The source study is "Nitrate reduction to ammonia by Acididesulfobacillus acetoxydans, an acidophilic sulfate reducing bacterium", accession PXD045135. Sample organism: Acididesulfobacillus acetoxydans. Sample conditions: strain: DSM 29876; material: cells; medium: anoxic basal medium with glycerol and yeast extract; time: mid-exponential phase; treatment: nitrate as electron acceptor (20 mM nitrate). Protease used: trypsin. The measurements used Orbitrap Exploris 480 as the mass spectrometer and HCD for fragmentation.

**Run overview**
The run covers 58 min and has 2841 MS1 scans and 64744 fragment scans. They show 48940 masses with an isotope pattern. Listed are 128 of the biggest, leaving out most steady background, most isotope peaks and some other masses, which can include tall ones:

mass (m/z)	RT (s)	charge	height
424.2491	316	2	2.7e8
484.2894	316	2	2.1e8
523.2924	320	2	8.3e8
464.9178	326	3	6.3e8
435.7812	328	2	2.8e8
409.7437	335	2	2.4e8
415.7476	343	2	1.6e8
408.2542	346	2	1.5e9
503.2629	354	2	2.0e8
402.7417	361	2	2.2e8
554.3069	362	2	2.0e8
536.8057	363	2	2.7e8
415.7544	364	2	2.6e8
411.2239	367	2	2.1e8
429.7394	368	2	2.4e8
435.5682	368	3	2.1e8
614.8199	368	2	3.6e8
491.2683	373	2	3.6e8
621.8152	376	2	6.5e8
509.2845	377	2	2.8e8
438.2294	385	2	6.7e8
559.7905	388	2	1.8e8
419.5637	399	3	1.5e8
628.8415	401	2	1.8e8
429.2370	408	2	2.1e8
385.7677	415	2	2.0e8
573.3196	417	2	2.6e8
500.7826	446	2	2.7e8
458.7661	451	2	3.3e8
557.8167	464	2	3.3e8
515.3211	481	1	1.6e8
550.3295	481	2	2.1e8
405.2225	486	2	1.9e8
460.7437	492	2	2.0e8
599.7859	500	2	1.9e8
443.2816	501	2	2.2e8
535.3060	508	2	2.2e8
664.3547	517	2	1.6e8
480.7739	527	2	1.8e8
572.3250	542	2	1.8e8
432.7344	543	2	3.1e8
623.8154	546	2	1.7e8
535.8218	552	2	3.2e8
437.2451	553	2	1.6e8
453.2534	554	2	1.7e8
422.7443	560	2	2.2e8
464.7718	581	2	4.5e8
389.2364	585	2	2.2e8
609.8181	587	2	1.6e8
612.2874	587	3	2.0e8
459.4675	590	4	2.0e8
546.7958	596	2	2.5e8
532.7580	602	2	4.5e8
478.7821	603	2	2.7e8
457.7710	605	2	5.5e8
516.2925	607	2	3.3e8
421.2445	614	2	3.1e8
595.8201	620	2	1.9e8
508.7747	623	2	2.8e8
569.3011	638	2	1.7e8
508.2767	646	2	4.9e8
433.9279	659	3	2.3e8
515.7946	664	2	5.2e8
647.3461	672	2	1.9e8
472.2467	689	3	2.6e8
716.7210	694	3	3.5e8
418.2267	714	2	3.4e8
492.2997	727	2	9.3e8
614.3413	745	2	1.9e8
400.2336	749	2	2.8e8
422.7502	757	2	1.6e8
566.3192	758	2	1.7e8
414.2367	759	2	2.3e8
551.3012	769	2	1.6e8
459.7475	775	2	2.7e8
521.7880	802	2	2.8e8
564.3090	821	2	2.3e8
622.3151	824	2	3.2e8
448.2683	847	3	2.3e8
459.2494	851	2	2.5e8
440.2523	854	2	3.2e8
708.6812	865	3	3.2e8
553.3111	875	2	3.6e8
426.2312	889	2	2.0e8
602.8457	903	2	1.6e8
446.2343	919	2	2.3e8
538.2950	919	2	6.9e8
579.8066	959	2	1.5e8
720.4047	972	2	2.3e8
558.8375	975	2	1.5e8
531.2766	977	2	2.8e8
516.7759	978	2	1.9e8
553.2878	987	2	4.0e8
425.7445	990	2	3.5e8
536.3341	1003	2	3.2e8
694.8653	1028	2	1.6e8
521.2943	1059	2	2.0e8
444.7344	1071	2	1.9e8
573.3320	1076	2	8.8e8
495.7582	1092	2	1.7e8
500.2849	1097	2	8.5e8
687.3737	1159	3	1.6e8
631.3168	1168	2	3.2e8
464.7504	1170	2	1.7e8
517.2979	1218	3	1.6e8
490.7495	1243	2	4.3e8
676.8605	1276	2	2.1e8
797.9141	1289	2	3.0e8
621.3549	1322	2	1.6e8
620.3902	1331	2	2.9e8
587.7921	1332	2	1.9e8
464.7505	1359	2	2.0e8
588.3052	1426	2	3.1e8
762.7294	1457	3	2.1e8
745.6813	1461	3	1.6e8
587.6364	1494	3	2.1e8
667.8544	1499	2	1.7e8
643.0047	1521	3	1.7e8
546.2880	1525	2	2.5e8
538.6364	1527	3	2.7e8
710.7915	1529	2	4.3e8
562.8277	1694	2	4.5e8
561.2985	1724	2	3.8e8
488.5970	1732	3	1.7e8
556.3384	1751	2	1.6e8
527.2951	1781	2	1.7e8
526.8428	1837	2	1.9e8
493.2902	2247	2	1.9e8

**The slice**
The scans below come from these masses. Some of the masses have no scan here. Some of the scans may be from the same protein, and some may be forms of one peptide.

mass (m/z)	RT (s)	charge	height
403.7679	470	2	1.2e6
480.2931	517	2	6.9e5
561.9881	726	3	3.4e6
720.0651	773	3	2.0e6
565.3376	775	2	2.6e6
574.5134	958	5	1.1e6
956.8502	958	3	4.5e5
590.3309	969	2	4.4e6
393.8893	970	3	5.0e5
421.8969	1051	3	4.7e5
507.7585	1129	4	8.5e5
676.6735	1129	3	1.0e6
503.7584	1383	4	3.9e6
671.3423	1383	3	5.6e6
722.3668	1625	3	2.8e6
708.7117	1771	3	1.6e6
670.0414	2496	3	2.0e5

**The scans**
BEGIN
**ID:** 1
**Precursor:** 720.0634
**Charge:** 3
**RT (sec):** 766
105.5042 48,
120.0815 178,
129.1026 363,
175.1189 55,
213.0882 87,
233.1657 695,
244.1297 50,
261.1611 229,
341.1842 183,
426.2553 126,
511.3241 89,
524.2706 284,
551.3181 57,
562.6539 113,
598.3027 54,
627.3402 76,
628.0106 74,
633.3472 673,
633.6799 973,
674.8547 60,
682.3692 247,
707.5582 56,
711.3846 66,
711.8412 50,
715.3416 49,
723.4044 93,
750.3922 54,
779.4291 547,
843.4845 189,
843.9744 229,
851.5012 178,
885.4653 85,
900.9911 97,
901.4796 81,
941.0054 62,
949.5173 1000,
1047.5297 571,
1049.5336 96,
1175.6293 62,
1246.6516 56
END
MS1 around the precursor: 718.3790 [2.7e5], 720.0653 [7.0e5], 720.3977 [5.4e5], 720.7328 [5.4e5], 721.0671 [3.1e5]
Ranking: {"IFPDKPITAKPAETR[+14.0157]MGSGK": 0.30}
Fragment annotation: 750.39 y7 | 1047.53 y10 | 524.27 y10++ | 1175.63 y11 | 1246.65 y12 | 779.43 y15++ | 843.48 y16++ | 900.99 y17++ | 949.52 y18++ | 633.35 y18+++ | 682.37 y19+++ | 261.16 b2 | 129.10 y1-H2O | 941.01 y18-NH3++ | 341.18 b6-NH3++ | 233.17 a2 | 213.09 PD internal | 244.13 DK internal | 511.32 PITAK internal | 551.32 PDKPI internal | 120.08 F immonium | 633.68 y18+++ isotope

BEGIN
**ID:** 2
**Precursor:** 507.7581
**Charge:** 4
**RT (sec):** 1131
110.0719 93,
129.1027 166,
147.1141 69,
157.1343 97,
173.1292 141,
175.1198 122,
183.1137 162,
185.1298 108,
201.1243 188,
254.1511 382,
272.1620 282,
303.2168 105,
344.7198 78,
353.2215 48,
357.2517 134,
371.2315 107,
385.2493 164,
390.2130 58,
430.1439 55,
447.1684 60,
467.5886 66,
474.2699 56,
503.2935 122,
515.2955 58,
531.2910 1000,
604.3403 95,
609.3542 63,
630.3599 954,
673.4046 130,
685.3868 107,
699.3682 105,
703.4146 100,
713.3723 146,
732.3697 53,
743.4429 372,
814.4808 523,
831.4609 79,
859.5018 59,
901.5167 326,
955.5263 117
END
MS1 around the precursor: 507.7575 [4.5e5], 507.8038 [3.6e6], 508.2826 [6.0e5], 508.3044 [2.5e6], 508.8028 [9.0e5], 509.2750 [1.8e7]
Ranking: {"QGNM[+15.9949]LASAFHPELTPDKR": 0.90}
Fragment annotation: 175.12 y1 | 303.22 y2 | 515.30 y4 | 955.53 y8 | 699.37 y12++ | 447.17 b4 | 430.14 b4-NH3 | 110.07 H immonium
Likely co-fragmented peptide: LSALVGEAVR (2+), giving 201.12 b2 | 272.16 b3 | 385.25 b4 | 474.27 y4 | 531.29 y5 | 630.36 y6 | 743.44 y7 | 814.48 y8 | 901.52 y9

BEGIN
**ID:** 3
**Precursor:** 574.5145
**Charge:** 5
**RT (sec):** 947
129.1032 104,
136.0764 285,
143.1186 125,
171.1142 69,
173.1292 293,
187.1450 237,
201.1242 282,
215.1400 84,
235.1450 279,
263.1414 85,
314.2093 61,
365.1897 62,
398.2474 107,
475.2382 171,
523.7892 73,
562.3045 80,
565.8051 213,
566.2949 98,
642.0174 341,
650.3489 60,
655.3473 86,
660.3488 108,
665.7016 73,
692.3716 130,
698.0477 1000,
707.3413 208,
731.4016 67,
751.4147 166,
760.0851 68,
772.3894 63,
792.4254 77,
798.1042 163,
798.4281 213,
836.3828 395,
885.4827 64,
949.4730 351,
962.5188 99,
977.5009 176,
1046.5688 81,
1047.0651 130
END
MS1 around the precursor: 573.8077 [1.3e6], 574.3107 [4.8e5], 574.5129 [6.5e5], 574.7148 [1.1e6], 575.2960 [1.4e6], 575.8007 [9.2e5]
Ranking: {"YVTLNSVPAPHRLPAEHGQEGAQLRK": 0.90}
Fragment annotation: 562.30 y10++ | 962.52 y17++ | 642.02 y17+++ | 665.70 y18+++ | 1046.57 y19++ | 698.05 y19+++ | 760.09 y21+++ | 798.10 y22+++ | 263.14 b2 | 129.10 y1-H2O | 660.35 b6-H2O | 235.15 a2 | 314.21 VTL internal | 136.08 Y immonium | 1047.07 y19++ isotope

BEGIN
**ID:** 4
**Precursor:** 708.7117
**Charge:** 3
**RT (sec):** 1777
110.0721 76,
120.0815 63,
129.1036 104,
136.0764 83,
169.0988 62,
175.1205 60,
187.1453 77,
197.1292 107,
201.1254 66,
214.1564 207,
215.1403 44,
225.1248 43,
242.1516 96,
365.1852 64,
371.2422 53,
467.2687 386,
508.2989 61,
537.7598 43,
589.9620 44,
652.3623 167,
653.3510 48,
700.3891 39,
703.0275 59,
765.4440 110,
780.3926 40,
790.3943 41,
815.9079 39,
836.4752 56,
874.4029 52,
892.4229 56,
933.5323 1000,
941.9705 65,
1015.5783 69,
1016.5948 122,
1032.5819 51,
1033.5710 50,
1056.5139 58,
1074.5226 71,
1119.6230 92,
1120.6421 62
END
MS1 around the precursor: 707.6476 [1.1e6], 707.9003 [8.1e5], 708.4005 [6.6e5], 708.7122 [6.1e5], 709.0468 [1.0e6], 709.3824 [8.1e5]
Ranking: {"QIASFETDLSVPALGSHPVR": 0.99}
Fragment annotation: 175.12 y1 | 371.24 y3 | 508.30 y4 | 652.36 y6 | 765.44 y7 | 836.48 y8 | 933.53 y9 | 467.27 y9++ | 1032.58 y10 | 1119.62 y11 | 941.97 y18++ | 242.15 b2 | 1015.58 y10-NH3 | 225.12 b2-NH3 | 874.40 b8-H2O | 1074.52 b10-H2O | 214.16 a2 | 703.03 prec-NH3+++ | 169.10 PA internal | 197.13 VP internal | 201.13 LS internal | 110.07 H immonium | 120.08 F immonium

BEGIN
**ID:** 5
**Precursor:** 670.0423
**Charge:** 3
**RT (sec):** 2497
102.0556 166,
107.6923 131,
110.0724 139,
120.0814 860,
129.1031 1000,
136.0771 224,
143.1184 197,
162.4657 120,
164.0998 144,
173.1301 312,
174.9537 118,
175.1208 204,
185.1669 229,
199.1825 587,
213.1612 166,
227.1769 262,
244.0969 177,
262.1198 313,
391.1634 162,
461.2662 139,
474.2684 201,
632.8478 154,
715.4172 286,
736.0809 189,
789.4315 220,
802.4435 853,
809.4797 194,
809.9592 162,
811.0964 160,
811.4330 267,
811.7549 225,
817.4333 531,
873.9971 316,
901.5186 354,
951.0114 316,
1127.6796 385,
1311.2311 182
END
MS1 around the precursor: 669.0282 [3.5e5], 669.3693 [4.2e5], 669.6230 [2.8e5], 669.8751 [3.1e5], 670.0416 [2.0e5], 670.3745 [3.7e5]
Ranking: {"FNEFITNKLVSGALDALR": 0.90}
Fragment annotation: 175.12 y1 | 474.27 y4 | 715.42 y7 | 802.44 y8 | 901.52 y9 | 809.48 y15++ | 874.00 y16++ | 262.12 b2 | 391.16 b3 | 102.06 E immonium | 120.08 F immonium

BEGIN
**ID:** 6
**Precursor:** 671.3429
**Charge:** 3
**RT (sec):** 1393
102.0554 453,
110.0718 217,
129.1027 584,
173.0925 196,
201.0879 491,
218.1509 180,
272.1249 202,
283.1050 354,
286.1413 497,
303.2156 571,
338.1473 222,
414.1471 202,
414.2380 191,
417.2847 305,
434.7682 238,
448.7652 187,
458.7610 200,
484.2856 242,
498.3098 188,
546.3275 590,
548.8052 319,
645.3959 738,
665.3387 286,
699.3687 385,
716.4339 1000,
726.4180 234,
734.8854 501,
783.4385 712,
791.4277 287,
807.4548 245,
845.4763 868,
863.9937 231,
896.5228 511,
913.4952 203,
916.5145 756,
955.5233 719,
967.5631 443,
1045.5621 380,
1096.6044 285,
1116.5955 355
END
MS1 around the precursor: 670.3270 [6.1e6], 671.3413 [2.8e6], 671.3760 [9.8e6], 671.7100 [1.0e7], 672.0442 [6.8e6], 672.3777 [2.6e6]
Compared with scan 2, the neutral mass is about 16.00 Da lighter. Recurring here: that scan's y2, y8 and y12++.
Ranking: {"QGNMLASAFHPELTPDKR": 0.90}
Fragment annotation: 303.22 y2 | 955.52 y8 | 699.37 y12++ | 734.89 y13++ | 791.43 y14++ | 283.11 b3-NH3 | 414.15 b4-NH3 | 665.34 prec-H2O+++ | 102.06 E immonium | 110.07 H immonium
Likely co-fragmented peptide: ADVLKAQGLAEAEAVEAKAK (3+), giving 218.15 y2 | 286.14 b3 | 417.28 y4 | 546.33 y5 | 645.40 y6 | 716.43 y7 | 726.42 b7 | 783.44 b8 | 845.48 y8 | 896.52 b9 | 916.51 y9 | 967.56 b10 | 1045.56 y10 | 1096.60 b11 | 1116.60 y11

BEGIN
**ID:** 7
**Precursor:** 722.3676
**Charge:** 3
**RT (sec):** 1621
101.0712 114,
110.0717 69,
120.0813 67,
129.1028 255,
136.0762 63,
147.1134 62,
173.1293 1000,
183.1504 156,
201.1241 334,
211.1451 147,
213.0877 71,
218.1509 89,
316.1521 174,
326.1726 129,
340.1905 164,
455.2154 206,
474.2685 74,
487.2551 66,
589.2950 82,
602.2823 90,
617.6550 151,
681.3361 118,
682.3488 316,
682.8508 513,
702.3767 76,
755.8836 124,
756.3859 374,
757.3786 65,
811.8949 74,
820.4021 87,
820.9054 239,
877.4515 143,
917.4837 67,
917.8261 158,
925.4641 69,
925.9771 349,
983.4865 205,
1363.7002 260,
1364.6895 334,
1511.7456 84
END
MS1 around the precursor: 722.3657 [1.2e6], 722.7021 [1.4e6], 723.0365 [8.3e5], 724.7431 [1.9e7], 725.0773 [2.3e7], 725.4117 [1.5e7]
Ranking: {"TVDPLEFPGYSEKIDGAQAK": 0.99}
Fragment annotation: 147.11 y1 | 218.15 y2 | 474.27 y5 | 589.30 y6 | 702.38 y7 | 1363.70 y13 | 682.35 y13++ | 755.88 y14++ | 820.40 y15++ | 201.12 b2 | 316.15 b3 | 129.10 y1-H2O | 811.89 y15-NH3++ | 173.13 a2 | 183.15 PL-CO internal | 211.15 PL internal | 213.09 DP internal | 326.17 DPL internal | 340.19 PLE internal | 455.22 DPLE internal | 487.26 PLEF internal | 101.07 Q immonium | 120.08 F immonium | 136.08 Y immonium | 682.85 y13++ isotope

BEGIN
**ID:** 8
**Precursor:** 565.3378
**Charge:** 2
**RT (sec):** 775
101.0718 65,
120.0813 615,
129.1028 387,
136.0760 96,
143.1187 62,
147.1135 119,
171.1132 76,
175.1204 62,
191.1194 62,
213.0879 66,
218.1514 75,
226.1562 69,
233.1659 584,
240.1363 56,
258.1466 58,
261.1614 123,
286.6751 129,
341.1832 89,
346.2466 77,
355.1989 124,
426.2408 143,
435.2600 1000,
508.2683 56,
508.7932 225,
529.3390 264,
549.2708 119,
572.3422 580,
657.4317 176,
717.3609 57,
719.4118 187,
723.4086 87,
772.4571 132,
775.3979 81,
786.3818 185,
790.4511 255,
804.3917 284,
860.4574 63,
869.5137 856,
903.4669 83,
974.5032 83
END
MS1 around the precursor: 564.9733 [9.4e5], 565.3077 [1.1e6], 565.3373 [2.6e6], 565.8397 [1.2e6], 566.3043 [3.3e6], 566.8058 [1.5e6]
Ranking: {"IFPDKPITAK": 0.99}
Fragment annotation: 147.11 y1 | 218.15 y2 | 529.34 y5 | 657.43 y6 | 772.46 y7 | 869.51 y8 | 435.26 y8++ | 508.79 y9++ | 261.16 b2 | 129.10 y1-H2O | 341.18 b6-NH3++ | 233.17 a2 | 213.09 PD internal | 226.16 KP internal | 120.08 F immonium

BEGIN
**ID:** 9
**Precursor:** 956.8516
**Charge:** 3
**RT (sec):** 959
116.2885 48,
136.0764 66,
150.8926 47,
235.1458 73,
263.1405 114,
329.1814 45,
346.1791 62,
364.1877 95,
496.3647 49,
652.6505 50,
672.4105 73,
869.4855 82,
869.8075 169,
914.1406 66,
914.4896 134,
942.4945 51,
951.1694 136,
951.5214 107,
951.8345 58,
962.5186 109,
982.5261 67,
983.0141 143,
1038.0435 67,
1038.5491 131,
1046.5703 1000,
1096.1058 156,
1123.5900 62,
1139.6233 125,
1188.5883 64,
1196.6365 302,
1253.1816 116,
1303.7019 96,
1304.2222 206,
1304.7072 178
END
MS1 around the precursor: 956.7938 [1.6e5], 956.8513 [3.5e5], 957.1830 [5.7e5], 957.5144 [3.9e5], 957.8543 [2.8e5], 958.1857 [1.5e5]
Same neutral mass as scan 3, at another charge and at about the same time. Recurring here: scan 3's b2, y17++ and y19++.
Ranking: {"YVTLNSVPAPHRLPAEHGQEGAQLRK": 0.90}
Fragment annotation: 672.41 y6 | 1123.59 y10 | 962.52 y17++ | 1046.57 y19++ | 1096.11 y20++ | 1139.62 y21++ | 1196.64 y22++ | 1253.18 y23++ | 1303.70 y24++ | 263.14 b2 | 364.19 b3 | 1038.04 y19-NH3++ | 346.18 b3-H2O | 235.15 a2 | 951.17 prec-NH3+++ | 329.18 TLN internal | 136.08 Y immonium | 1038.55 y19-NH3++ isotope

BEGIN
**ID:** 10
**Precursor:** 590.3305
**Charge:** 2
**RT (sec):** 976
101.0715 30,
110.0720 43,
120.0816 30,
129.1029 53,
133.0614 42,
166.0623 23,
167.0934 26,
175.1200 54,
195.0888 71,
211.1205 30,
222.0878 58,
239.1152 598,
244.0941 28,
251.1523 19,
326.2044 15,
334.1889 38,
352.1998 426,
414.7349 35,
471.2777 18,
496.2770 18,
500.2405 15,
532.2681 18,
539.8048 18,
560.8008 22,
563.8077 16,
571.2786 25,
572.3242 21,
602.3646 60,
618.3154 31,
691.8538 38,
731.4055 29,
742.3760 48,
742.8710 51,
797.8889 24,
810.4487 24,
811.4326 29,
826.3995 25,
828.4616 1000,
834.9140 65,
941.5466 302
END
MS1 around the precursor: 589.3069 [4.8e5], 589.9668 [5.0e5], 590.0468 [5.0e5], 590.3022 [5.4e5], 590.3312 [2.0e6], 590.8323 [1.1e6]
Ranking: {"THLPEGVLTGR": 0.99}
Fragment annotation: 175.12 y1 | 602.36 y6 | 731.41 y7 | 828.46 y8 | 414.73 y8++ | 941.55 y9 | 471.28 y9++ | 539.80 y10++ | 239.12 b2 | 352.20 b3 | 810.45 y8-H2O | 811.43 y8-NH3 | 334.19 b3-H2O | 211.12 a2 | 251.15 HL internal | 496.28 PEGVL internal | 110.07 H immonium

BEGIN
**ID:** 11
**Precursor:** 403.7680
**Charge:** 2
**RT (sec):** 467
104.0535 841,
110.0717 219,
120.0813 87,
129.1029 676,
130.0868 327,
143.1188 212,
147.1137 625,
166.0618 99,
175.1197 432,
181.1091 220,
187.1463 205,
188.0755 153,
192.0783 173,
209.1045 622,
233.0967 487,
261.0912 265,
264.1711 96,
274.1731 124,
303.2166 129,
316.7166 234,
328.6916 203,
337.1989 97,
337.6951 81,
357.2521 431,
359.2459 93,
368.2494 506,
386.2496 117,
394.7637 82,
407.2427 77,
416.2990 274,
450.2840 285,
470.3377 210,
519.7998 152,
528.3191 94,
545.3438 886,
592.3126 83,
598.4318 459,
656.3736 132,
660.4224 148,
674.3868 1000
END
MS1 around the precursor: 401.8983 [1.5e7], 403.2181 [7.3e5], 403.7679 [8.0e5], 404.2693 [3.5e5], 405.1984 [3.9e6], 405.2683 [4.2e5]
Ranking: {"AHKLPIK": 0.99}
Fragment annotation: 147.11 y1 | 357.25 y3 | 470.34 y4 | 598.43 y5 | 368.25 y6++ | 209.10 b2 | 337.20 b3 | 450.28 b4 | 274.17 b5++ | 660.42 b6 | 129.10 y1-H2O | 130.09 y1-NH3 | 181.11 a2 | 394.76 prec-H2O++ | 110.07 H immonium

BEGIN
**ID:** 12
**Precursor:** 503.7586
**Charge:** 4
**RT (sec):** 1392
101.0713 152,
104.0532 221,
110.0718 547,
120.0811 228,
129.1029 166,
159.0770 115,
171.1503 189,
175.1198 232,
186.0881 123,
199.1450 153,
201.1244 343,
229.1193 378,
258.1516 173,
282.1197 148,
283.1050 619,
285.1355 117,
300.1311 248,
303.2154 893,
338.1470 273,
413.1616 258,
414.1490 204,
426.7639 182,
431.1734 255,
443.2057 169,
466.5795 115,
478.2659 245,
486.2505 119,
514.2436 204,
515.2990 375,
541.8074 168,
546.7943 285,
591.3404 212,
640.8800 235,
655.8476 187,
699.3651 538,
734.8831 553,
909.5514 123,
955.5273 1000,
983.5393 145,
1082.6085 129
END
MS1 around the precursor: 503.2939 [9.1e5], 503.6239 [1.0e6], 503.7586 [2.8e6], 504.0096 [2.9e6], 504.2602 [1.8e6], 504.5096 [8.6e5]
Same neutral mass as scan 6, at another charge and at about the same time. The peaks in common include scan 6's y2, y8, y12++ and y13++.
Ranking: {"QGNMLASAFHPELTPDKR": 0.99}
Fragment annotation: 175.12 y1 | 303.22 y2 | 515.30 y4 | 258.15 y4++ | 955.53 y8 | 478.27 y8++ | 546.79 y9++ | 655.85 y11++ | 699.37 y12++ | 466.58 y12+++ | 734.88 y13++ | 186.09 b2 | 300.13 b3 | 431.17 b4 | 282.12 b3-H2O | 283.11 b3-NH3 | 413.16 b4-H2O | 414.15 b4-NH3 | 101.07 a1 | 159.08 AS internal | 285.14 FH internal | 443.21 SAFH internal | 104.05 M immonium | 110.07 H immonium | 120.08 F immonium

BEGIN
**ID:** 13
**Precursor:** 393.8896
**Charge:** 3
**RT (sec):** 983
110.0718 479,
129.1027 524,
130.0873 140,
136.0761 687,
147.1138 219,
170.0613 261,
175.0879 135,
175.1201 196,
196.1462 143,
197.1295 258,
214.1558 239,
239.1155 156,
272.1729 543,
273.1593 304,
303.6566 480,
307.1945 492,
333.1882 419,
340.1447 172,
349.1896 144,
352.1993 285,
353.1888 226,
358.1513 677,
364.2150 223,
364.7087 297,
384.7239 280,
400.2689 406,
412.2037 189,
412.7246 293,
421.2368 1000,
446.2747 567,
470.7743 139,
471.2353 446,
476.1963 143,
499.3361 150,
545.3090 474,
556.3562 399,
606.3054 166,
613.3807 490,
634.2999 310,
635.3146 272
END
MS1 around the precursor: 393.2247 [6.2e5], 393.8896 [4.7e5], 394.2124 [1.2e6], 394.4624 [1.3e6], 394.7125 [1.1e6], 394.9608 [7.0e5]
Same neutral mass as scan 10, at another charge and at about the same time. Recurring here: scan 10's b2, b3 and y1.
Ranking: {"THLPEGVLTGR": 0.99}
Fragment annotation: 175.12 y1 | 333.19 y3 | 446.27 y4 | 239.12 b2 | 352.20 b3 | 635.31 b6 | 110.07 H immonium
Likely co-fragmented peptide: GYHLYVGGNGGVKPR (4+), giving 272.17 y2 | 358.15 b3 | 400.27 y3 | 471.24 b4 | 499.34 y4 | 556.36 y5 | 613.38 y6 | 634.30 b5

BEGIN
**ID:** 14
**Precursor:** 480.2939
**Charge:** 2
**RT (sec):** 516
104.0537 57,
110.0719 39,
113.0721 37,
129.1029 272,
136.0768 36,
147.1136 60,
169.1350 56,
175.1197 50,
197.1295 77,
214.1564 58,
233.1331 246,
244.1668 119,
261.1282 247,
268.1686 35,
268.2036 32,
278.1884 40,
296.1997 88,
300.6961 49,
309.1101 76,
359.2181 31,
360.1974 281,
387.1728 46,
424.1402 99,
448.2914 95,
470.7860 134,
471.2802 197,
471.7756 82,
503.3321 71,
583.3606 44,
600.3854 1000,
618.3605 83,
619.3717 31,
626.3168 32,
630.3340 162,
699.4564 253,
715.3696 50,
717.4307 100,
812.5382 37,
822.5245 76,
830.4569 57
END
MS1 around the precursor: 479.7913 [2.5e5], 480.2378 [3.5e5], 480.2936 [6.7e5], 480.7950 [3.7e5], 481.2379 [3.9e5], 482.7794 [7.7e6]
Ranking: {"M[+15.9949]LVPTRVK": 0.99}
Fragment annotation: 147.11 y1 | 503.33 y4 | 600.39 y5 | 300.70 y5++ | 699.46 y6 | 812.54 y7 | 261.13 b2 | 360.20 b3 | 129.10 y1-H2O | 583.36 y5-NH3 | 197.13 b2-CH4SO | 296.20 b3-CH4SO | 233.13 a2 | 448.29 prec-CH4SO++ | 471.78 prec-NH3++ | 104.05 M immonium

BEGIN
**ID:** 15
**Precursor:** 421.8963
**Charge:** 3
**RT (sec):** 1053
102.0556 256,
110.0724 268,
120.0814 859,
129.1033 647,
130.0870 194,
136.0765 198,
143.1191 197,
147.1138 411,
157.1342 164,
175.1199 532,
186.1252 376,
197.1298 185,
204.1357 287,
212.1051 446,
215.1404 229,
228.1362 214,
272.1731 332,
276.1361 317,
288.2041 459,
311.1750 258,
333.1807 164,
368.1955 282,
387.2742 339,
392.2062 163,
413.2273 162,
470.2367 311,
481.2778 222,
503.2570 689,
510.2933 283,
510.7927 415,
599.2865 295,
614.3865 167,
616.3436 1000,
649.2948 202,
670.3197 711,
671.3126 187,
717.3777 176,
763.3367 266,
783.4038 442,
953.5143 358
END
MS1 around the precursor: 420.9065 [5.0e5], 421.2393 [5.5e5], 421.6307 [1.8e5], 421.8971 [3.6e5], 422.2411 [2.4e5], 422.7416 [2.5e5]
Ranking: {"PNVGILAEHEGK": 0.99}
Fragment annotation: 147.11 y1 | 204.14 y2 | 333.18 y3 | 470.24 y4 | 599.29 y5 | 670.32 y6 | 783.40 y7 | 392.21 y7++ | 953.51 y9 | 212.11 b2 | 311.18 b3 | 368.20 b4 | 481.28 b5 | 129.10 y1-H2O | 130.09 y1-NH3 | 186.13 y2-H2O | 102.06 E immonium | 110.07 H immonium

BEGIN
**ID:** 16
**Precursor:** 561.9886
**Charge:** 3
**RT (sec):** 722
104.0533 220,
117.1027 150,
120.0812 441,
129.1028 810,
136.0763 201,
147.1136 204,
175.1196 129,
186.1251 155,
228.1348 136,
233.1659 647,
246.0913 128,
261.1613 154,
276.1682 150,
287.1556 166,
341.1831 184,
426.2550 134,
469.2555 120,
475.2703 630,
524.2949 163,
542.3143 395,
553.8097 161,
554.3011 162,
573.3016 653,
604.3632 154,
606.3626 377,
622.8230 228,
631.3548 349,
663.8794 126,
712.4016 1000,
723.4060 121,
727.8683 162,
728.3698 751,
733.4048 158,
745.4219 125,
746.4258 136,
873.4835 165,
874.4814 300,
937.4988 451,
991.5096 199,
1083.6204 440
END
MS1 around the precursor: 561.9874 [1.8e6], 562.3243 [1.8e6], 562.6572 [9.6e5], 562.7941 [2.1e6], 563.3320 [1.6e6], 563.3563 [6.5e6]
Compared with scan 8, the neutral mass is about 554.28 Da heavier. Recurring here: scan 8's b2. Moved by the same mass, divided by the ion's charge: scan 8's y5 to 1083.62 (y10 here), y8++ to 712.40 (y13++ here).
Ranking: {"IFPDKPITAKPAETR": 0.99}
Fragment annotation: 175.12 y1 | 276.17 y2 | 573.30 y5 | 287.16 y5++ | 873.48 y8 | 1083.62 y10 | 542.31 y10++ | 606.36 y11++ | 663.88 y12++ | 712.40 y13++ | 475.27 y13+++ | 524.29 y14+++ | 261.16 b2 | 341.18 b6-NH3++ | 233.17 a2 | 120.08 F immonium

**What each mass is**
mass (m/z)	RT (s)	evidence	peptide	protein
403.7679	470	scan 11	AHKLPIK	rplP
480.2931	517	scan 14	M[+15.9949]LVPTRVK	rplP
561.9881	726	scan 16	IFPDKPITAKPAETR	rplP
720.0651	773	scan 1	IFPDKPITAKPAETR[+14.0157]MGSGK (only a guess)	rplP, if the peptide is right
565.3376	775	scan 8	IFPDKPITAK	rplP
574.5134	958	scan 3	YVTLNSVPAPHRLPAEHGQEGAQLRK	accD
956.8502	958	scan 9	YVTLNSVPAPHRLPAEHGQEGAQLRK	accD
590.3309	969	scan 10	THLPEGVLTGR	accD
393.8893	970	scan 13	THLPEGVLTGR	accD
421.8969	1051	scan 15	PNVGILAEHEGK	pdxT
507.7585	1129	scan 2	QGNM[+15.9949]LASAFHPELTPDKR	pdxT
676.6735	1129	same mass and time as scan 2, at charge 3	QGNM[+15.9949]LASAFHPELTPDKR	pdxT
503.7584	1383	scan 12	QGNMLASAFHPELTPDKR	pdxT
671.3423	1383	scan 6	QGNMLASAFHPELTPDKR	pdxT
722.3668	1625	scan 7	TVDPLEFPGYSEKIDGAQAK	accD
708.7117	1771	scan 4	QIASFETDLSVPALGSHPVR	pdxT
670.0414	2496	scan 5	FNEFITNKLVSGALDALR	ribH

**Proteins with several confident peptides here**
- Scans 2, 4, 6, 12 and 15: 3 peptides of Pyridoxal 5'-phosphate synthase subunit PdxT (pdxT, A0A8S0XUY0). These scans cover residues 104-123, 137-148 and 154-171 of its 184 residues.
- Scans 3, 7, 9, 10 and 13: 3 peptides of Acetyl-coenzyme A carboxylase carboxyl transferase subunit beta (accD, A0A8S0X670). These scans cover residues 11-36 and 98-128 of its 305 residues.
- Scans 8, 11, 14 and 16: 4 peptides of Large ribosomal subunit protein uL16 (rplP, A0A8S0W1Z0). These scans cover residues 1-8, 68-82 and 122-128 of its 145 residues. Scan 1 may belong here too.